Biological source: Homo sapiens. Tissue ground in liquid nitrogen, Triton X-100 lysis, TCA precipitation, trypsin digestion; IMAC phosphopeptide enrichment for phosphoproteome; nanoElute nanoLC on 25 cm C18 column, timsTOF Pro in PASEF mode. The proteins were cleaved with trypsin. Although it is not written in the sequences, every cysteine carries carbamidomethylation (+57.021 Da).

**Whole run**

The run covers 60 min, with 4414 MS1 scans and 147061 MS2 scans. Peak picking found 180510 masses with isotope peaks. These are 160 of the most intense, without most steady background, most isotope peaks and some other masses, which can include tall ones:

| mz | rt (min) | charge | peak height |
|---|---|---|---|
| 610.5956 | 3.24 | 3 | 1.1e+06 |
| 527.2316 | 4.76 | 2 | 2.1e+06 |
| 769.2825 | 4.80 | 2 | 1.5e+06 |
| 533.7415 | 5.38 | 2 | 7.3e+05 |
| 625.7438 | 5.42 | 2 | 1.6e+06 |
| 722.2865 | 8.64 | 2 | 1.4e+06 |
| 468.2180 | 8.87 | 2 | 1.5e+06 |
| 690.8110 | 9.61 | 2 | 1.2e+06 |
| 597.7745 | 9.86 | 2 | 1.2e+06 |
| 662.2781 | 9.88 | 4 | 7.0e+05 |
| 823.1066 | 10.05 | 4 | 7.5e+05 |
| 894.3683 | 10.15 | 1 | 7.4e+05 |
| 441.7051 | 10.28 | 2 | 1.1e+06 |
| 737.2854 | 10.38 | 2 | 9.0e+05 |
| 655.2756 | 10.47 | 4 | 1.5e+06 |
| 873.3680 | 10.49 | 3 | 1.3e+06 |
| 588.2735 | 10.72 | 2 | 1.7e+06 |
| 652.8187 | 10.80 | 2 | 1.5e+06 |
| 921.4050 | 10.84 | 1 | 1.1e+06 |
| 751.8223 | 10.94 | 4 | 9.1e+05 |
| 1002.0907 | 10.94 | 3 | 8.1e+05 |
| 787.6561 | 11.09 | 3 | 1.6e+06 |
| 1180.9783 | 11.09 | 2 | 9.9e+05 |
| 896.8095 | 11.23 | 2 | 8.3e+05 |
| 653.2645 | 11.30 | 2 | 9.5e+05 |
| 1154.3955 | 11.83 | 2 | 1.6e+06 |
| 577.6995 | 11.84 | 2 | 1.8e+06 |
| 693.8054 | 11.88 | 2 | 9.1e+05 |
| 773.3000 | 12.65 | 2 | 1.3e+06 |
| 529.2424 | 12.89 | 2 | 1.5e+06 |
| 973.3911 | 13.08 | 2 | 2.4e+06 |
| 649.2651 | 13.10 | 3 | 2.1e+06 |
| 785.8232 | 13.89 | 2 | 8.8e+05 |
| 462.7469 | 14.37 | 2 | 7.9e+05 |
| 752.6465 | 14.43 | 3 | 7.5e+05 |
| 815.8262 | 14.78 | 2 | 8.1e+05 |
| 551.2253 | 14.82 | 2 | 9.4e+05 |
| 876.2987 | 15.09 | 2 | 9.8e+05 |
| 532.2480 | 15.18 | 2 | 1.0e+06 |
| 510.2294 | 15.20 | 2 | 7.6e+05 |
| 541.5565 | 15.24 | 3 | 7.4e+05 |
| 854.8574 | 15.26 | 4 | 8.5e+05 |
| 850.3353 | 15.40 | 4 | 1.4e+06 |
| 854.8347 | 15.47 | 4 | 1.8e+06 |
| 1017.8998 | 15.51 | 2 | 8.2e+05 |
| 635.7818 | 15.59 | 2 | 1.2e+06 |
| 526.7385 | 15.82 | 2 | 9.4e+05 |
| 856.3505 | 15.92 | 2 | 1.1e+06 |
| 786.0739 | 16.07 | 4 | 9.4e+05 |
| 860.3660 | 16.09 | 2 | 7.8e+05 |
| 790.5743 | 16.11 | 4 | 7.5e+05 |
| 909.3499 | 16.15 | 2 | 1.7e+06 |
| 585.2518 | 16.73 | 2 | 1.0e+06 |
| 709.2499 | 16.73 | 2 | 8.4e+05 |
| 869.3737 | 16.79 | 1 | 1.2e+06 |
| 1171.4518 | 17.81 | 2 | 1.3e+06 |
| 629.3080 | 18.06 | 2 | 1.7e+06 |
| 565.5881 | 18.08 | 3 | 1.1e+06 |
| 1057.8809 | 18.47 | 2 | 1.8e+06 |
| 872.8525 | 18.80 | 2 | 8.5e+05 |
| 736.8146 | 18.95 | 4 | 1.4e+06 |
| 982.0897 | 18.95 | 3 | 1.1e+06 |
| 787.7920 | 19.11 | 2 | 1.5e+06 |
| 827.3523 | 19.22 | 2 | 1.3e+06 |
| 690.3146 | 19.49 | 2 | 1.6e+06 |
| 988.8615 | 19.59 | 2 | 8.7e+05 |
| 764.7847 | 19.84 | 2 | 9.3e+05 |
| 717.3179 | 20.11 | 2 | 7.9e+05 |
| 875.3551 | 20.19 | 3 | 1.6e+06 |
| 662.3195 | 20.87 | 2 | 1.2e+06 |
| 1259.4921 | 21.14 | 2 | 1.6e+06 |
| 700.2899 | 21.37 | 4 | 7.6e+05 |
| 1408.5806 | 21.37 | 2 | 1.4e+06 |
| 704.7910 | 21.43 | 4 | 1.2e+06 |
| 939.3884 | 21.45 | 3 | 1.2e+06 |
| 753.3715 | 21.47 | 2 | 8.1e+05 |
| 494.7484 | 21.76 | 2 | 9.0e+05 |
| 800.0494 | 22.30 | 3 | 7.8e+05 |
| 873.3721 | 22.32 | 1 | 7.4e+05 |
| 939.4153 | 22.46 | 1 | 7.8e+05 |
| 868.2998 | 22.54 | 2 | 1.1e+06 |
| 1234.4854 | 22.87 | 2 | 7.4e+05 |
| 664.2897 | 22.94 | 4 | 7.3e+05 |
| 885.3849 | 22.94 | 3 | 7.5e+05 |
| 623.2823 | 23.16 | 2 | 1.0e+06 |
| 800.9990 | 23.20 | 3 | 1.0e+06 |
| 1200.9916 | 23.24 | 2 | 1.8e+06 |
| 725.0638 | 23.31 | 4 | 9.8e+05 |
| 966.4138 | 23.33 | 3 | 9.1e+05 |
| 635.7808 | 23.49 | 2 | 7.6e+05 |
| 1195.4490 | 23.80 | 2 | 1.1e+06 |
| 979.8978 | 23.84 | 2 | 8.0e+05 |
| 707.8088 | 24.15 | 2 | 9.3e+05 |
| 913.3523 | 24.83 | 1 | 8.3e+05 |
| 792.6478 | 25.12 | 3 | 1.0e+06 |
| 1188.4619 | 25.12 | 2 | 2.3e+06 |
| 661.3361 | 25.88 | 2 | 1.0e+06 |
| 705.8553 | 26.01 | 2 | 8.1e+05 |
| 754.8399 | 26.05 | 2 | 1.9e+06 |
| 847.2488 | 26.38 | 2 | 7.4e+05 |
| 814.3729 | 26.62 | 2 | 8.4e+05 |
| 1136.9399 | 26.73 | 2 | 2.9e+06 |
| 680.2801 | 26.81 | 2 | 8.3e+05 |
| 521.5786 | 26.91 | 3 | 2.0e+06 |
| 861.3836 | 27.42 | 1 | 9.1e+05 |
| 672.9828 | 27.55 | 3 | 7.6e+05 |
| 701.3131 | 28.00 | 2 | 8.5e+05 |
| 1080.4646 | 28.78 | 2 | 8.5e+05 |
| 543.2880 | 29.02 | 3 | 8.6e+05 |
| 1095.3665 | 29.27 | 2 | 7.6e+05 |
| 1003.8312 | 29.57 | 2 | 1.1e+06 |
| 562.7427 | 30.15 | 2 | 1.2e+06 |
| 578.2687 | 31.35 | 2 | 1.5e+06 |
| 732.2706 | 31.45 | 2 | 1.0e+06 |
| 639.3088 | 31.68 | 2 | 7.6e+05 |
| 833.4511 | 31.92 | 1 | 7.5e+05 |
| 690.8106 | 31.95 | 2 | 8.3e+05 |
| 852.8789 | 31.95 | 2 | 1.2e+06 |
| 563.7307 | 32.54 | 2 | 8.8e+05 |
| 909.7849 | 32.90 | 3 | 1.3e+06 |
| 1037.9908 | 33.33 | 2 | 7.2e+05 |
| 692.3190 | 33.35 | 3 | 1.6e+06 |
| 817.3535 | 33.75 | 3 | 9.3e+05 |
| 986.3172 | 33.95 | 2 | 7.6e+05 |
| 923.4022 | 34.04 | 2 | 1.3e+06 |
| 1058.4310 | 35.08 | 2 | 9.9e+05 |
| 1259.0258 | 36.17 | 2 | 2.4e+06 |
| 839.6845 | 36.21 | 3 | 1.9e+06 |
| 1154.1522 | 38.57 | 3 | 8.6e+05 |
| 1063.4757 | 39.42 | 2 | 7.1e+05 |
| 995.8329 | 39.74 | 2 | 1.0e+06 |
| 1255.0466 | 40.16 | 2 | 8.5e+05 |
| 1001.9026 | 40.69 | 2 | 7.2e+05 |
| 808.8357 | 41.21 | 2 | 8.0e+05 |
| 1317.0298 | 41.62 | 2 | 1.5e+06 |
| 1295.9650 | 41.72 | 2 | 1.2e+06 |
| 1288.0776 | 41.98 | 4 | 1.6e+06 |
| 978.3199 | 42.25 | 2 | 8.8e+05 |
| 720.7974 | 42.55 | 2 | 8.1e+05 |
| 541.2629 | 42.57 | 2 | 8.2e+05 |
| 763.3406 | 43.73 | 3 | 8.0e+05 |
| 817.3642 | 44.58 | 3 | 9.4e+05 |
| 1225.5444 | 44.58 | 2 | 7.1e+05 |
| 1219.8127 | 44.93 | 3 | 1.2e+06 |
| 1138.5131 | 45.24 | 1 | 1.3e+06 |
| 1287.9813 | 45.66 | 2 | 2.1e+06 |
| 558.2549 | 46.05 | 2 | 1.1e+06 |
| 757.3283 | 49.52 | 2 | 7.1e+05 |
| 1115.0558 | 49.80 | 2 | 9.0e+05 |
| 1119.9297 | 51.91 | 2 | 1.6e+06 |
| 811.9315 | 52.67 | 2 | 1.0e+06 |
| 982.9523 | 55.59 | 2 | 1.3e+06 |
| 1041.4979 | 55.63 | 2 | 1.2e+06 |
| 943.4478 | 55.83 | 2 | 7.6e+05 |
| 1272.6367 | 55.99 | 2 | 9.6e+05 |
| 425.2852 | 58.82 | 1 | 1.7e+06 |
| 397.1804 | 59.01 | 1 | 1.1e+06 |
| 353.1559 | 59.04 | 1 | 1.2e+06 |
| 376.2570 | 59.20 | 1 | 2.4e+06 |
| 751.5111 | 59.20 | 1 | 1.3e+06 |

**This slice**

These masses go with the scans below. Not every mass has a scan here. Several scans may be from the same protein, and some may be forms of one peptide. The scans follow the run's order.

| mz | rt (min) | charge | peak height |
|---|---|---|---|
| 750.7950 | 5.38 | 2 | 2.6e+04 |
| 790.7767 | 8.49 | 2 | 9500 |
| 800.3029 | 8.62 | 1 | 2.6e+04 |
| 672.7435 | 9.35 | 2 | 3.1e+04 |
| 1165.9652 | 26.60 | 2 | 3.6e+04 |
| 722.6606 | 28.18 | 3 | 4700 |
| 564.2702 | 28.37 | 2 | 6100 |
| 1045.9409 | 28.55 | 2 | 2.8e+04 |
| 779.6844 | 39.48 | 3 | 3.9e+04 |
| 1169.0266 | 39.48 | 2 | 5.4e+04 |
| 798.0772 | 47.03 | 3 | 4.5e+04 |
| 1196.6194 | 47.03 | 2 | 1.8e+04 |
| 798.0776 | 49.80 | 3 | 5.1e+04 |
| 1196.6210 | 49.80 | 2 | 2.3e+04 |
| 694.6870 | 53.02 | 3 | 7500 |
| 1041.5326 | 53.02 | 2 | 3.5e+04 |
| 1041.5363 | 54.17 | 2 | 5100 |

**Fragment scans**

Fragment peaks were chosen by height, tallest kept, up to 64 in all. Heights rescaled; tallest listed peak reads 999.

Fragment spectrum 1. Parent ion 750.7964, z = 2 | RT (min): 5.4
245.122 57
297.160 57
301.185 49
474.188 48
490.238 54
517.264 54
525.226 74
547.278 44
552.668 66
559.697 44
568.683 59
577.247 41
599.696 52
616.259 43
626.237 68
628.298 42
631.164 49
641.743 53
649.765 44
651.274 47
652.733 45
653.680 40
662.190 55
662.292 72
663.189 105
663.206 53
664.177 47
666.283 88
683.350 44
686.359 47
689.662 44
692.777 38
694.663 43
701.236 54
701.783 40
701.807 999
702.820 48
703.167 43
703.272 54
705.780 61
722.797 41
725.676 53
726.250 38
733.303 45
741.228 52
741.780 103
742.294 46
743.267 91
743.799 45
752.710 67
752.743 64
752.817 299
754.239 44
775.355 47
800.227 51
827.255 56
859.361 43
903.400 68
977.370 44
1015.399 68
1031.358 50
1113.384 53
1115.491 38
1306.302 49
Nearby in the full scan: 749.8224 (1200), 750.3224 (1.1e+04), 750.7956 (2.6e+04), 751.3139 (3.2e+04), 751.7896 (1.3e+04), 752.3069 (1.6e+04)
Fragment matches:
517.264 y5
628.298 y6-18
701.807 precursor-98^2
726.250 b6
741.780 precursor-18^2
742.294 precursor-17^2
775.355 y7
1015.399 b9-98
1113.384 b9
Best hit: RAS[Phospho]EDSEEEPSGK
Reliability: 0.45
Also possible: RASEDS[Phospho]EEEPSGK [0.40]

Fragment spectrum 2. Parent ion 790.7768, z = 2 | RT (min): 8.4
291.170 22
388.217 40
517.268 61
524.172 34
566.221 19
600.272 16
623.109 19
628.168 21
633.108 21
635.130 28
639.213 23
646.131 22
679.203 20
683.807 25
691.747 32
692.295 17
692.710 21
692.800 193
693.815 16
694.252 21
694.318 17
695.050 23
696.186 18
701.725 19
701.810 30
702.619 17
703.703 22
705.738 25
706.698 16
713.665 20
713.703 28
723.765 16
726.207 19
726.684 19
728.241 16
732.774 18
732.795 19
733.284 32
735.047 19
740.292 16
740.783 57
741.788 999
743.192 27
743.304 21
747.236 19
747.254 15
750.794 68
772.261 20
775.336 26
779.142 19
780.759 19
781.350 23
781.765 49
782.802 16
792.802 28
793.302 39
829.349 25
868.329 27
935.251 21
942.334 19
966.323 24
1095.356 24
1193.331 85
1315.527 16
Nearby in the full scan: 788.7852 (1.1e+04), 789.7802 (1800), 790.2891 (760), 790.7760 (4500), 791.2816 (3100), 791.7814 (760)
Fragment matches:
291.170 y3
388.217 y4
517.268 y5
639.213 b5
741.788 precursor-98^2
775.336 y7
781.765 precursor-18^2
935.251 b7
942.334 y8
966.323 b8-98
1095.356 b9-98
1193.331 b9
Best hit: RAS[Phospho]EDS[Phospho]EEEPSGK
Reliability: 0.99
Also possible: none

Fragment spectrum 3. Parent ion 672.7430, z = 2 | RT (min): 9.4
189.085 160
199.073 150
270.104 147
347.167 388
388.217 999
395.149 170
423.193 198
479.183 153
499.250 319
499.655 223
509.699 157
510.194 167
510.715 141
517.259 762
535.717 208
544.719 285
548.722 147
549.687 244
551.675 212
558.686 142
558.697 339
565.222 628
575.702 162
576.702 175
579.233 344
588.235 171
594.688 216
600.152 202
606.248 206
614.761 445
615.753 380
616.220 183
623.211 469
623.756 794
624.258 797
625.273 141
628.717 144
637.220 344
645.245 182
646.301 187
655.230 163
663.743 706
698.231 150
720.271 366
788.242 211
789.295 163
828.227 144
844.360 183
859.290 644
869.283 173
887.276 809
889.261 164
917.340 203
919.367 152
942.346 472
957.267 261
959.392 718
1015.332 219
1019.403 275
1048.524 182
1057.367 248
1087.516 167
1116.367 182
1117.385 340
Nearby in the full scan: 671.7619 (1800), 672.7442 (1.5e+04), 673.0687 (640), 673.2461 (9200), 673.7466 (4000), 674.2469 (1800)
Relative to scan 2, the neutral mass is about 236.07 Da lighter. Shared peaks include that scan's y4, y5 and y8. Shifted by that mass: that scan's b9 to 957.267 (b8 here).
Fragment matches:
270.104 b3-18
388.217 y4
499.250 y5-18
517.259 y5
544.719 y10-98^2
588.235 y11-98^2
623.756 precursor-98^2
624.258 precursor-98^2 M+1
637.220 y11^2
646.301 y6
663.743 precursor-18^2
828.227 b7
844.360 y8-98
859.290 b8-98
942.346 y8
957.267 b8
959.392 y9-98
1057.367 y9
Best hit: ASEDS[Phospho]EEEPSGK
Reliability: 0.99
Also possible: none

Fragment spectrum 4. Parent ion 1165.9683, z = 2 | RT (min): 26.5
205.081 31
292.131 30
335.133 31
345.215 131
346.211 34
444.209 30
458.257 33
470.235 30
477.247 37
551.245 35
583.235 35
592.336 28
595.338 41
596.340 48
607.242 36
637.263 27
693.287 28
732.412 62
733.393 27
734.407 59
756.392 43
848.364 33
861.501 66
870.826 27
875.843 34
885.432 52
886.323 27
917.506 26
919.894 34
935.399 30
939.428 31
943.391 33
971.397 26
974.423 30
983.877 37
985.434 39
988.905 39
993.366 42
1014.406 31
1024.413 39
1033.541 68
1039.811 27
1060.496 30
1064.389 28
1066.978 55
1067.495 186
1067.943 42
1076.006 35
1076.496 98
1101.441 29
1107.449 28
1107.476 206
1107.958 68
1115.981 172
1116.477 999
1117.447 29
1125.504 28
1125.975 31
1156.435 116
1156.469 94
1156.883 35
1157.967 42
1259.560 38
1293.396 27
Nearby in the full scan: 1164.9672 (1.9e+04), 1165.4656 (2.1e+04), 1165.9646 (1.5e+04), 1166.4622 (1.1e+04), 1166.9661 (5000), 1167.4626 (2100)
Fragment matches: nothing assigned
Best hit: no confident match

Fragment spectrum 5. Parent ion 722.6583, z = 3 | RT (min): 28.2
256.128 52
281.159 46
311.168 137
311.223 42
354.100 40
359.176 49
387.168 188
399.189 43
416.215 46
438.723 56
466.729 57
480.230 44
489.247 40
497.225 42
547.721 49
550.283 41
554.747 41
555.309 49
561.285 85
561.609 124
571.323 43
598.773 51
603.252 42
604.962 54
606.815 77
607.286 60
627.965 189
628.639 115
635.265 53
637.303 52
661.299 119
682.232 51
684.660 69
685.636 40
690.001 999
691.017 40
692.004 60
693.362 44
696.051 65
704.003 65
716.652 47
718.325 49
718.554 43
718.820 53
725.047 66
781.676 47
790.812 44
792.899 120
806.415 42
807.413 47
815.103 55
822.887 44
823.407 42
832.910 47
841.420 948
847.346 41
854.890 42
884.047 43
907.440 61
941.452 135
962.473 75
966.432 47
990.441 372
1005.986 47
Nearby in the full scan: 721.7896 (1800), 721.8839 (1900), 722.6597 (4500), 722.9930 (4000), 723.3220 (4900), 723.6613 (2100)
Fragment matches:
256.128 b3-98
354.100 b3
387.168 b4-98
399.189 int(PAET)
497.225 b10-98^2
604.962 y16^3
606.815 y10^2
607.286 int(PAETAH)
690.001 precursor-98^3
716.652 precursor-18^3
792.899 y14^2
832.910 y15-17^2
841.420 y15^2
941.452 y17-98^2
962.473 y8
990.441 y17^2
Best hit: SVS[Phospho]MPAETAHISSPHHELR
Reliability: 0.90
Also possible: none

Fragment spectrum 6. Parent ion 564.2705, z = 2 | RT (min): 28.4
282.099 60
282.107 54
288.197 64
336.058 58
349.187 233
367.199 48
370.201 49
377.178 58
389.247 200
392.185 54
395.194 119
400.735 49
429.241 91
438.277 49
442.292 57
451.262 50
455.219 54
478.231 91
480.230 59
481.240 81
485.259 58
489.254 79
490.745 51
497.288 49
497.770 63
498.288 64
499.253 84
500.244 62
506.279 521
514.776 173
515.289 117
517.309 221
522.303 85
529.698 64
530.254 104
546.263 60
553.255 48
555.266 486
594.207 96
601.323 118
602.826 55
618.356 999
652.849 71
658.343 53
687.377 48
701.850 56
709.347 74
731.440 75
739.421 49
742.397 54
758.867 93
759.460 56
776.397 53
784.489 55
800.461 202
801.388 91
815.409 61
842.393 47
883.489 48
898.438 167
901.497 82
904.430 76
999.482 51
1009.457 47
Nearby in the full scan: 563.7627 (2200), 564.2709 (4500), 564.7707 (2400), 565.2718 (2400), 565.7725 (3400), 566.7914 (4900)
Fragment matches:
389.247 y3
400.735 y7-98^2
451.262 y8-98^2
500.244 y8^2
515.289 precursor-98^2
517.309 y4
555.266 precursor-18^2
601.323 y5-17
618.356 y5
731.440 y6
800.461 y7-98
898.438 y7
999.482 y8
Best hit: QTS[Phospho]ITQTIR
Reliability: 0.99
Also possible: none

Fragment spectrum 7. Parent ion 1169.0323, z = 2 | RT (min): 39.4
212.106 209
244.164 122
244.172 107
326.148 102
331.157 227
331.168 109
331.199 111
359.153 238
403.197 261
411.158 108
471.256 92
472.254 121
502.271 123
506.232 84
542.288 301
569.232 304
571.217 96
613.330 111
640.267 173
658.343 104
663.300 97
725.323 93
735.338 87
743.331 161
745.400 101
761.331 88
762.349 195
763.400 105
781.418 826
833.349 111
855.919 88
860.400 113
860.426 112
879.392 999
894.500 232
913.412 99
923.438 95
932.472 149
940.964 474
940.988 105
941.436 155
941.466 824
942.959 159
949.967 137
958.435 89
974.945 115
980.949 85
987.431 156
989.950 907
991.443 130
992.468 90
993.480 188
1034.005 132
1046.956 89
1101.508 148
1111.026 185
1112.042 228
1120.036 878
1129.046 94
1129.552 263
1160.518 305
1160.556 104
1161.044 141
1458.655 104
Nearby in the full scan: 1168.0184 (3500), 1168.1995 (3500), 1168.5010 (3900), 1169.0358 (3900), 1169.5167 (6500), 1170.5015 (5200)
Fragment matches:
212.106 b3-18
244.164 y2
331.157 a4
359.153 b4
403.197 int(PGTF)
411.158 y3
471.256 y5-98
542.288 y6-98
569.232 y5
613.330 y7-98
640.267 y6
743.331 b8-18
761.331 b8
781.418 y9-98
860.426 b9
879.392 y9
894.500 y10-98
940.964 y19-98^2
941.436 y18^2
941.466 y19-98^2 M+1
980.949 y19-18^2
989.950 y19^2
992.468 y10
1034.005 y21-98^2
1120.036 precursor-98^2
1129.552 y11
1160.518 precursor-17^2
1458.655 b14
Best hit: ATGEPGTFVCTSHLPAAASAS[Phospho]PK
Reliability: 0.85
Also possible: ATGEPGTFVCTSHLPAAAS[Phospho]ASPK [0.15]

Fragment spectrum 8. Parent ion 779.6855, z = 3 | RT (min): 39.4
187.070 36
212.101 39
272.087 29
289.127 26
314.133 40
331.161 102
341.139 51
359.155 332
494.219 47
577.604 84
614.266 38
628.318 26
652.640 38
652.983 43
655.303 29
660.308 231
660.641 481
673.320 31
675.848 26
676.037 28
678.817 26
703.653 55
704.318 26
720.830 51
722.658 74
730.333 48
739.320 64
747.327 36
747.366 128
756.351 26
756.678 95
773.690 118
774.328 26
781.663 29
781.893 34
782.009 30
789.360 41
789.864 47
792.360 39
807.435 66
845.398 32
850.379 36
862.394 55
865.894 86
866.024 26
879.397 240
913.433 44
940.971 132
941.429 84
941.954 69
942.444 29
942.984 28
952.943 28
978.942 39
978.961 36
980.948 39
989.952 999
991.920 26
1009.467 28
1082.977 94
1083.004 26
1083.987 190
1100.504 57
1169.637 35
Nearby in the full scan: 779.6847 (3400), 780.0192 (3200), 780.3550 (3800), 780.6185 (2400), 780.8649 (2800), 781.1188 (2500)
The same neutral mass as scan 7, at another charge and at about the same time. Shared peaks include scan 7's b4, y9, y18^2 and y19^2.
Fragment matches:
187.070 int(GE)
212.101 b3-18
331.161 a4
341.139 b4-18
359.155 b4
614.266 b7
720.830 b14-18^2
730.333 y14-18^2
739.320 y14^2
773.690 precursor-18^3
862.394 y16^2
879.397 y9
940.971 y19-98^2
941.429 y18^2
980.948 y19-18^2
989.952 y19^2
1082.977 y21^2
Best hit: ATGEPGTFVCTSHLPAAASAS[Phospho]PK
Reliability: 0.70
Also possible: ATGEPGTFVCTSHLPAAAS[Phospho]ASPK [0.15]

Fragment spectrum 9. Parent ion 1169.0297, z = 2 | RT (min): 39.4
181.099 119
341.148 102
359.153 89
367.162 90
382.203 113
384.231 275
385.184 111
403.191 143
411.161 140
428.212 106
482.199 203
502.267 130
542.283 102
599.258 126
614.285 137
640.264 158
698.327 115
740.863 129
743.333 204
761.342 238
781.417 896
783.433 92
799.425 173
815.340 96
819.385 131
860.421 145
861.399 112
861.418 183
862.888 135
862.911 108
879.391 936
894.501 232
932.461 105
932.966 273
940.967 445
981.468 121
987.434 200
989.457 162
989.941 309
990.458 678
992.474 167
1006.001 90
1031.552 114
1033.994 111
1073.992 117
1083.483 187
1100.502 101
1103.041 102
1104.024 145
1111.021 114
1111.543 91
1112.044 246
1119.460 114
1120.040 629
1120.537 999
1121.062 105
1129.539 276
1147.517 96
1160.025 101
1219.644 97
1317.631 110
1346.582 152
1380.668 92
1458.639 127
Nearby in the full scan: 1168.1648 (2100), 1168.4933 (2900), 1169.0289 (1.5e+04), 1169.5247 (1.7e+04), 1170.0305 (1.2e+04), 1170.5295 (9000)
Same precursor as scan 7 and at about the same time. Recurring here: scan 7's b9, b14, y3, y6, y9, y10, y11 and y19^2.
Fragment matches:
341.148 b4-18
359.153 b4
411.161 y3
482.199 y4
542.283 y6-98
614.285 b7
640.264 y6
743.333 b8-18
761.342 b8
781.417 y9-98
860.421 b9
879.391 y9
894.501 y10-98
940.967 y19-98^2
989.941 y19^2
992.474 y10
1031.552 y11-98
1033.994 y21-98^2
1073.992 y21-18^2
1111.543 y11-18
1120.040 precursor-98^2
1120.537 precursor-98^2 M+1
1129.539 y11
1160.025 precursor-18^2
1219.644 y13-98
1317.631 y13
1458.639 b14
Best hit: ATGEPGTFVCTSHLPAAASAS[Phospho]PK
Reliability: 0.95
Also possible: none

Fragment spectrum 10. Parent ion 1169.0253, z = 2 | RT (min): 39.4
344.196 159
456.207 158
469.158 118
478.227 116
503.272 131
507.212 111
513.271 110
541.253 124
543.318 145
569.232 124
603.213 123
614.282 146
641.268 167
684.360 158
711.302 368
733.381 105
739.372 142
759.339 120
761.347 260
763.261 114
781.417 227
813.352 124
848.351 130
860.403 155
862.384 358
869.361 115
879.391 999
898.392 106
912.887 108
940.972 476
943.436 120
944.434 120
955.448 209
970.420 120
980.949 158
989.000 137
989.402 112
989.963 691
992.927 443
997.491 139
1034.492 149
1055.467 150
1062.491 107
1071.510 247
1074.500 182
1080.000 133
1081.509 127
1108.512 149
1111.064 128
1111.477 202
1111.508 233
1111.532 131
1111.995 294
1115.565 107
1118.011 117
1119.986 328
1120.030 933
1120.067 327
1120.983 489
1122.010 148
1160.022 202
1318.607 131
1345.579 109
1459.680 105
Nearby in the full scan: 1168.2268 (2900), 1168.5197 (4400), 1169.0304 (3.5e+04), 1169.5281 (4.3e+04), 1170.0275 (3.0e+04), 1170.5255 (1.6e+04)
The same precursor as scan 9 and at about the same time. Shared peaks include that scan's b7, b8, b9, y9 and y19^2.
Fragment matches:
456.207 b5
569.232 y5
614.282 b7
684.360 y8-98
711.302 y7
761.347 b8
781.417 y9-98
860.403 b9
862.384 y16^2
879.391 y9
940.972 y19-98^2
980.949 y19-18^2
989.963 y19^2
1111.532 y11-18
1120.030 precursor-98^2
1160.022 precursor-18^2
1345.579 b13
Best hit: ATGEPGTFVCTSHLPAAASAS[Phospho]PK
Reliability: 0.55
Also possible: ATGEPGTFVCTSHLPAAAS[Phospho]ASPK [0.35]

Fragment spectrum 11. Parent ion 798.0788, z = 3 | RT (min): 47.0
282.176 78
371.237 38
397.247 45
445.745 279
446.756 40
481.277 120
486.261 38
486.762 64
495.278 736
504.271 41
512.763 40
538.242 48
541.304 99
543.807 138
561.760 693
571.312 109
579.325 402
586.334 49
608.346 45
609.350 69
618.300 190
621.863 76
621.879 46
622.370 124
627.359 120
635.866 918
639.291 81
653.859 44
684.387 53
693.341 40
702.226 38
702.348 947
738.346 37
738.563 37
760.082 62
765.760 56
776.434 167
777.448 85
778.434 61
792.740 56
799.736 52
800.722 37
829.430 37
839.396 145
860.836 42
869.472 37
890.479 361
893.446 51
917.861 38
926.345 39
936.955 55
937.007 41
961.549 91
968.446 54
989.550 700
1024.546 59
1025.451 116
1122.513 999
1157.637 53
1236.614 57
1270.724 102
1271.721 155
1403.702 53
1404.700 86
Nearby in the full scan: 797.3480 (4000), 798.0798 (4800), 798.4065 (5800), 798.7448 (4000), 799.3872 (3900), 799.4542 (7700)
Fragment matches:
371.237 y3
445.745 b9^2
486.762 b10-17^2
495.278 b10^2
538.242 y4
541.304 y5-98
543.807 b11^2
561.760 y10^2
579.325 b12^2
608.346 b6
618.300 y11^2
627.359 b13-17^2
635.866 b13^2
639.291 y5
684.387 b14^2
693.341 y13-18^2
702.348 y13^2
738.346 y6
776.434 b8
839.396 y7
890.479 b9
961.549 a10
968.446 y8
989.550 b10
1024.546 y10-98
1025.451 y9
1122.513 y10
1157.637 b12
1270.724 b13
1271.721 b13 M+1
1403.702 y13
1404.700 y13 M+1
Best hit: PGRPLSPANVPALPGETVTS[Phospho]PVR
Reliability: 0.95
Also possible: none

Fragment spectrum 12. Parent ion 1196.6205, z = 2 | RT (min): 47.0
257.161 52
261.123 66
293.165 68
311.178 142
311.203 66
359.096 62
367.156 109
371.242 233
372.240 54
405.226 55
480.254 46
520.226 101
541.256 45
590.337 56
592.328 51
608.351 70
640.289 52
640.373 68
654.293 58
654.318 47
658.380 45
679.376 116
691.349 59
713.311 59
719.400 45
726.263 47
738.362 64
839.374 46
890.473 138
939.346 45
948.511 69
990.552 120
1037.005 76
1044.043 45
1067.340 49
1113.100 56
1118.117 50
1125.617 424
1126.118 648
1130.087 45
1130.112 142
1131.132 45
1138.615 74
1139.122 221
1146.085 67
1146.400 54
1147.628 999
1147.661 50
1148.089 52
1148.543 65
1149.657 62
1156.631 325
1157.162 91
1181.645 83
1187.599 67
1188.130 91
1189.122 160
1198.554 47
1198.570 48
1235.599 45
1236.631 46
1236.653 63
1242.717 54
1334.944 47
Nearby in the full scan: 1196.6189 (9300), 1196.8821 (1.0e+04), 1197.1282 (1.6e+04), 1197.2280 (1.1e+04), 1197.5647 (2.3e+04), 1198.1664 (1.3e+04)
Same neutral mass as scan 11, in a different charge state and at about the same time. Shared peaks include scan 11's b6, b9, y3 and y6.
Fragment matches:
257.161 y2-17
311.178 b3
371.242 y3
520.226 y4-18
590.337 b6-18
608.351 b6
640.373 y6-98
738.362 y6
890.473 b9
1147.628 precursor-98^2
1148.089 y22^2
1187.599 precursor-18^2
1188.130 precursor-17^2
1235.599 y11
Best hit: PGRPLSPANVPALPGETVTS[Phospho]PVR
Reliability: 0.65
Also possible: none

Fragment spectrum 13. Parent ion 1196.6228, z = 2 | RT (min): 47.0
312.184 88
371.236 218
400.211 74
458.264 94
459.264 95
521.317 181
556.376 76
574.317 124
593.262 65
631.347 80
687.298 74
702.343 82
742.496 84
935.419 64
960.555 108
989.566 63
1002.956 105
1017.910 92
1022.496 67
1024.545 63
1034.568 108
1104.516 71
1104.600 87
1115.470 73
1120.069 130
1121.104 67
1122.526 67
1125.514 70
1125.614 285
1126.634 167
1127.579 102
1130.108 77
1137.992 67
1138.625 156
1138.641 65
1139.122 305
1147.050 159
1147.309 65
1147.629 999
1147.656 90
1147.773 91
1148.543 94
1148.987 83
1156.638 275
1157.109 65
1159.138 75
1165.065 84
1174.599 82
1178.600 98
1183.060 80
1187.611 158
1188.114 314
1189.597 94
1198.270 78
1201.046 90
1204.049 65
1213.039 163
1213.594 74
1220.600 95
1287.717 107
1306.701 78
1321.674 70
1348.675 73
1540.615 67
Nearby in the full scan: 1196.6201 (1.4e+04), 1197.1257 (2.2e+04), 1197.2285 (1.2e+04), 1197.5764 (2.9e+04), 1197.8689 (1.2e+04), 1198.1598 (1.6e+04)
Fragment matches:
371.236 y3
521.317 b5
702.343 y13^2
989.566 b10
1024.545 y10-98
1104.516 y10-18
1122.526 y10
1147.629 precursor-98^2
1187.611 precursor-18^2
1188.114 precursor-17^2
Best hit: PGRPLSPANVPALPGETVTS[Phospho]PVR
Reliability: 0.30
Also possible: PGRPLSPANVPALPGETVT[Phospho]SPVR [0.10]; PGRPLSPANVPALPGET[Phospho]VTSPVR [0.10]; PGRPLS[Phospho]PANVPALPGETVTSPVR [0.10]

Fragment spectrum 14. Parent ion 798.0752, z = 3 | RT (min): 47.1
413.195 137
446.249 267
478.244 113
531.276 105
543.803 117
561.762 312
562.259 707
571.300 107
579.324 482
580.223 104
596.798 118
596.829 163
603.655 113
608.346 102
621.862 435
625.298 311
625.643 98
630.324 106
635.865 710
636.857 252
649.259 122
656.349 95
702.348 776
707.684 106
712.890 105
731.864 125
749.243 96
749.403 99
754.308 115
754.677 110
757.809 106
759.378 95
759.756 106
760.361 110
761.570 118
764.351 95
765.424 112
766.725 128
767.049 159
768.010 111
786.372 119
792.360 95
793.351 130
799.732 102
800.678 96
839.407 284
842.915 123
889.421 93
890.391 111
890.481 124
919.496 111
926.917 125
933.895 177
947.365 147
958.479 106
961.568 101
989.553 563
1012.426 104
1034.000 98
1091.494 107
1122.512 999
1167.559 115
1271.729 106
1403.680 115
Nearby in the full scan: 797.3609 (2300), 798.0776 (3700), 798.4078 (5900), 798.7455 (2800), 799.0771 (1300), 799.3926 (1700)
Same precursor as scan 11 and at about the same time. Recurring here: that scan's b11^2, b12^2, b13^2, y7, y10, y10^2, y13 and y13^2.
Fragment matches:
543.803 b11^2
561.762 y10^2
579.324 b12^2
608.346 b6
635.865 b13^2
702.348 y13^2
765.424 precursor-98^3
839.407 y7
890.481 b9
919.496 b19-17^2
989.553 b10
1122.512 y10
1403.680 y13
Best hit: PGRPLSPANVPALPGETVTS[Phospho]PVR
Reliability: 0.65
Also possible: PGRPLSPANVPALPGET[Phospho]VTSPVR [0.15]; PGRPLSPANVPALPGETVT[Phospho]SPVR [0.10]

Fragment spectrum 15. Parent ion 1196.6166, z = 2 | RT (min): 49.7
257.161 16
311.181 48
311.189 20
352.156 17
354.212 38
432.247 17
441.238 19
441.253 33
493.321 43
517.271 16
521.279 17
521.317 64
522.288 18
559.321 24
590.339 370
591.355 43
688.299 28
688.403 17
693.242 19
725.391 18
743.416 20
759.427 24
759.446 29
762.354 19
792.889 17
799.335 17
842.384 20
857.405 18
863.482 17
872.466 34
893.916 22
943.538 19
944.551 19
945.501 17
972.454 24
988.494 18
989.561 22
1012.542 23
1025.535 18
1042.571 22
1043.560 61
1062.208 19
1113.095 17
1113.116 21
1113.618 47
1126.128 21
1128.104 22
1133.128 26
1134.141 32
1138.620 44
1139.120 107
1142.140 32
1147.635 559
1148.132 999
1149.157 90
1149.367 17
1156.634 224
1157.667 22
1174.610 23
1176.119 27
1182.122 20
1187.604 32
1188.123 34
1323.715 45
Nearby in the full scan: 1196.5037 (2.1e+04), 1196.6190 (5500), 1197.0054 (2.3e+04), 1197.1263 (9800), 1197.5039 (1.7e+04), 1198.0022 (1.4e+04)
Fragment matches:
257.161 y2-17
311.181 b3
354.212 y3-17
441.253 y4-17
493.321 a5
521.317 b5
559.321 y5
590.339 b6-98
759.427 y7
872.466 b9-98
945.501 y9
1025.535 y10-17
1042.571 y10
1138.620 y11-17
1147.635 precursor-98^2
1148.132 precursor-98^2 M+1
1187.604 precursor-18^2
1188.123 precursor-17^2
1323.715 y13
Best hit: PGRPLS[Phospho]PANVPALPGETVTSPVR
Reliability: 0.90
Also possible: none

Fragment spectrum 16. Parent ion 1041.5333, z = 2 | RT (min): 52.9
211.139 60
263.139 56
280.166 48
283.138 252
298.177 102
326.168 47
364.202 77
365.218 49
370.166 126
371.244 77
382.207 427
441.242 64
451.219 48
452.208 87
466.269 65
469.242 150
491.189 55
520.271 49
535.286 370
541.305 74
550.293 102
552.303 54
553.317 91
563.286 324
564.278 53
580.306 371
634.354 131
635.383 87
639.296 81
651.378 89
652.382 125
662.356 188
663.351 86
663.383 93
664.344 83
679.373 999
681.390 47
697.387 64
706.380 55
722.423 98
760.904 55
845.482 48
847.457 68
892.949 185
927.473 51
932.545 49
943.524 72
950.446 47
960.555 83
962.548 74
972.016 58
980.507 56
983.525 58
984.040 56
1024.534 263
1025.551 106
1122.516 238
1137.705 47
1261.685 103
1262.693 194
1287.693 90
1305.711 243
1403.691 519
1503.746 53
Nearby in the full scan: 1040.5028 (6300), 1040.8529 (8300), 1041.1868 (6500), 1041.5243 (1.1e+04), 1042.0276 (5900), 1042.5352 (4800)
Relative to scan 11, this peptide measures about 310.16 Da lighter. Shared peaks include that scan's y3, y5, y10 and y13. Shifted by that mass: that scan's b6 to 298.177 (b3 here), b8 to 466.269 (b5 here), b9 to 580.306 (b6 here), b10 to 679.373 (b7 here), b12 to 847.457 (b9 here).
Fragment matches:
280.166 b3-18
283.138 int(PAN)
298.177 b3
371.244 y3
382.207 int(PANV)
466.269 b5
541.305 y5-98
563.286 b6-17
580.306 b6
639.296 y5
651.378 a7
662.356 b7-17
679.373 b7
847.457 b9
892.949 y17^2
927.473 y9-98
943.524 b10-17
950.446 y8-18
960.555 b10
1024.534 y10-98
1122.516 y10
1305.711 y13-98
1403.691 y13
Best hit: PLSPANVPALPGETVTS[Phospho]PVR
Reliability: 0.75
Also possible: PLSPANVPALPGETVT[Phospho]SPVR [0.15]

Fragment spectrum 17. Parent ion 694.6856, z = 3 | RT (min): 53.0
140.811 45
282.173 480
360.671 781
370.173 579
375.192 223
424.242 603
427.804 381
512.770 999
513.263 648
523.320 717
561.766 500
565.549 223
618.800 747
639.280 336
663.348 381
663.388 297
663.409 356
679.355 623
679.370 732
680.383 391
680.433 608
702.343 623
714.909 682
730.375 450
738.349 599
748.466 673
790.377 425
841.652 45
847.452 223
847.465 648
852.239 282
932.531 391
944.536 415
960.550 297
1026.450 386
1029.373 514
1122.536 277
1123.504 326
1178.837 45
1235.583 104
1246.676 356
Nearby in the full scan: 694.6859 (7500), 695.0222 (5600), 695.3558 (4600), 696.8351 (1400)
Fragment matches:
360.671 y6-18^2
512.770 y10-98^2
561.766 y10^2
639.280 y5
679.370 b7
702.343 y13^2
738.349 y6
847.465 b9
960.550 b10
1122.536 y10
1235.583 y11
Best hit: PLSPANVPALPGETVTS[Phospho]PVR
Reliability: 0.45
Also possible: none

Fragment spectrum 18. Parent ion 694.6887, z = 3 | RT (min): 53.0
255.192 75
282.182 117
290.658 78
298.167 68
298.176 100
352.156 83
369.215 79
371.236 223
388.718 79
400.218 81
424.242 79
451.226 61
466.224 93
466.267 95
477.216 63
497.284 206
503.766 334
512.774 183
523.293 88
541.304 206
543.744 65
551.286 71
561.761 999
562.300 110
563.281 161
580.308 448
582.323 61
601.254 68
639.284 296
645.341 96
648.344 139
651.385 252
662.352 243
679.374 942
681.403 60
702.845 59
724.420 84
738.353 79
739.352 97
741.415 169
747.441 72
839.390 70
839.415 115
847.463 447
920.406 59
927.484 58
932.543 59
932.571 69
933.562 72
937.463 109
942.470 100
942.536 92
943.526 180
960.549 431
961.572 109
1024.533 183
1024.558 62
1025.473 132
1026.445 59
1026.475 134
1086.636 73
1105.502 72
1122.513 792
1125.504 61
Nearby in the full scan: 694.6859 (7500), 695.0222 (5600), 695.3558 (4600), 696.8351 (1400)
Against scan 11, this peptide measures about 310.17 Da lighter. Shared peaks include that scan's y3, y5, y6, y7, y9, y10 and y10^2. Moved by the same mass: scan 11's b6 to 298.176 (b3 here), b8 to 466.267 (b5 here), b9 to 580.308 (b6 here), b10 to 679.374 (b7 here), b12 to 847.463 (b9 here).
Fragment matches:
282.182 int(PAL)
298.176 b3
369.215 int(LSPA)
371.236 y3
466.267 b5
512.774 y10-98^2
541.304 y5-98
561.761 y10^2
562.300 b6-18
563.281 b6-17
580.308 b6
639.284 y5
651.385 a7
662.352 b7-17
679.374 b7
738.353 y6
741.415 y7-98
839.390 y7
847.463 b9
927.484 y9-98
942.536 b10-18
943.526 b10-17
960.549 b10
1024.533 y10-98
1025.473 y9
1026.475 y9 M+1
1105.502 y10-17
1122.513 y10
Best hit: PLSPANVPALPGETVTS[Phospho]PVR
Reliability: 0.85
Also possible: PLSPANVPALPGETVT[Phospho]SPVR [0.10]

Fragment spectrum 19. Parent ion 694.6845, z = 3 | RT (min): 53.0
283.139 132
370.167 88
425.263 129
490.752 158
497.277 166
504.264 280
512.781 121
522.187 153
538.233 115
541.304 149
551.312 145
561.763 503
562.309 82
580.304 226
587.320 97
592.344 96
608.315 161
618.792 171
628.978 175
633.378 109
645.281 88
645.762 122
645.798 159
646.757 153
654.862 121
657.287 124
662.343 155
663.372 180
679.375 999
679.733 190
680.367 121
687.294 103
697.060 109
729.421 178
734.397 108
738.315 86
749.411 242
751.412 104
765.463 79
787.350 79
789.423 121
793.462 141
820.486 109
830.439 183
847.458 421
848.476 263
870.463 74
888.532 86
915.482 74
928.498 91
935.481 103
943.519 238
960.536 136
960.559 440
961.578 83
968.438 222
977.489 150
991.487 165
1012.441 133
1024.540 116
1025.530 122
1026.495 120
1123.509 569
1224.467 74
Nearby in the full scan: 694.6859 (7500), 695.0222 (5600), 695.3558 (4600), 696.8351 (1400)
Same precursor as scan 18 and at about the same time. Shared peaks include that scan's b6, b7, b9, b10 and y10^2.
Fragment matches:
283.139 int(PAN)
370.167 int(SPAN)
512.781 y10-98^2
538.233 y4
541.304 y5-98
561.763 y10^2
562.309 b6-18
580.304 b6
662.343 b7-17
679.375 b7
830.439 b9-17
847.458 b9
870.463 y8-98
943.519 b10-17
960.559 b10
968.438 y8
1024.540 y10-98
Best hit: PLSPANVPALPGETVTS[Phospho]PVR
Reliability: 0.90
Also possible: none

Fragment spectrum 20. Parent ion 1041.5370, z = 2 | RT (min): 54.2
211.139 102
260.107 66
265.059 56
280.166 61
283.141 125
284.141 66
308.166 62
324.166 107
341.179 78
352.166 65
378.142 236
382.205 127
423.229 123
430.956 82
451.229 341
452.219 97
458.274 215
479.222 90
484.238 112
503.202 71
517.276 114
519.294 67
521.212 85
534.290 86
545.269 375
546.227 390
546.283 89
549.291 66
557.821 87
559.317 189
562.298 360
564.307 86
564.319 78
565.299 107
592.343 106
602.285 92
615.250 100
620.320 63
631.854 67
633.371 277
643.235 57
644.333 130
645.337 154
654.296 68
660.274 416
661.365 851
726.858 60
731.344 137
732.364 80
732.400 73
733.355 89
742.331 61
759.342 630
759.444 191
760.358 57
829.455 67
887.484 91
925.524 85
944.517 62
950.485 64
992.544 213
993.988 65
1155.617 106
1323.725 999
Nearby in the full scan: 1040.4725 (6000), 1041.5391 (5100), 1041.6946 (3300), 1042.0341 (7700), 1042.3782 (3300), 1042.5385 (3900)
Relative to scan 15, this peptide measures about 310.16 Da lighter. Shared peaks include that scan's y5, y7 and y13.
Fragment matches:
265.059 int(S[Phospho]P)
280.166 b3-98
283.141 int(PAN)
378.142 b3
382.205 int(PANV)
458.274 y4
484.238 int(PGETV)
546.227 b5
559.317 y5
562.298 b6-98
565.299 int(PALPGE)
660.274 b6
661.365 b7-98
731.344 a7
759.342 b7
759.444 y7
829.455 b9-98
887.484 y18-98^2
992.544 precursor-98^2
1155.617 y11
1323.725 y13
Best hit: PLS[Phospho]PANVPALPGETVTSPVR
Reliability: 0.90
Also possible: none

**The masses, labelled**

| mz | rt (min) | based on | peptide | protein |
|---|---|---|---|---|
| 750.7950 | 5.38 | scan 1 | RAS[Phospho]EDSEEEPSGK (site uncertain) | MICALL2 |
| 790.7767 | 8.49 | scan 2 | RAS[Phospho]EDS[Phospho]EEEPSGK | MICALL2 |
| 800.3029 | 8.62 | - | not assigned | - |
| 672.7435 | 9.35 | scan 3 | ASEDS[Phospho]EEEPSGK | MICALL2 |
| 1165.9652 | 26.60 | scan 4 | not assigned | - |
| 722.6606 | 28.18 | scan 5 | SVS[Phospho]MPAETAHISSPHHELR | RHBDF1 |
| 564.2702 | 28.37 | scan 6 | QTS[Phospho]ITQTIR | RHBDF1 |
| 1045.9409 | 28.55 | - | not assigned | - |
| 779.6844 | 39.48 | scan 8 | ATGEPGTFVCTSHLPAAASAS[Phospho]PK (site uncertain) | MICALL2 |
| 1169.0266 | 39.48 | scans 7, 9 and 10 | ATGEPGTFVCTSHLPAAASAS[Phospho]PK | MICALL2 |
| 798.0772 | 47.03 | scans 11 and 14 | PGRPLSPANVPALPGETVTS[Phospho]PVR | MICALL2 |
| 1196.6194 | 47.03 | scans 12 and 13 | PGRPLSPANVPALPGETVTS[Phospho]PVR (uncertain) | MICALL2, if the peptide is right |
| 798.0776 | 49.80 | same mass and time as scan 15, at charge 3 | PGRPLS[Phospho]PANVPALPGETVTSPVR | MICALL2 |
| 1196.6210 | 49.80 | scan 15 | PGRPLS[Phospho]PANVPALPGETVTSPVR | MICALL2 |
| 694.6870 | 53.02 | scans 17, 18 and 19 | PLSPANVPALPGETVTS[Phospho]PVR | MICALL2 |
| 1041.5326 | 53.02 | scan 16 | PLSPANVPALPGETVTS[Phospho]PVR (site uncertain) | MICALL2 |
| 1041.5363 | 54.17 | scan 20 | PLS[Phospho]PANVPALPGETVTSPVR | MICALL2 |

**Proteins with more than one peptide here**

- Scans 1, 2, 3, 7, 8, 9, 10, 11, 14, 15, 16, 18, 19 and 20: 5 peptides of MICAL-like protein 2 (MICALL2, Q8IY33). These scans cover residues 120-132, 229-251 and 707-729 of its 904 residues. Scans 12, 13 and 17 may belong here too.
- Scans 5 and 6: 2 peptides of Inactive rhomboid protein 1 (RHBDF1, Q96CC6). These scans cover residues 49-67 and 74-82 of its 855 residues.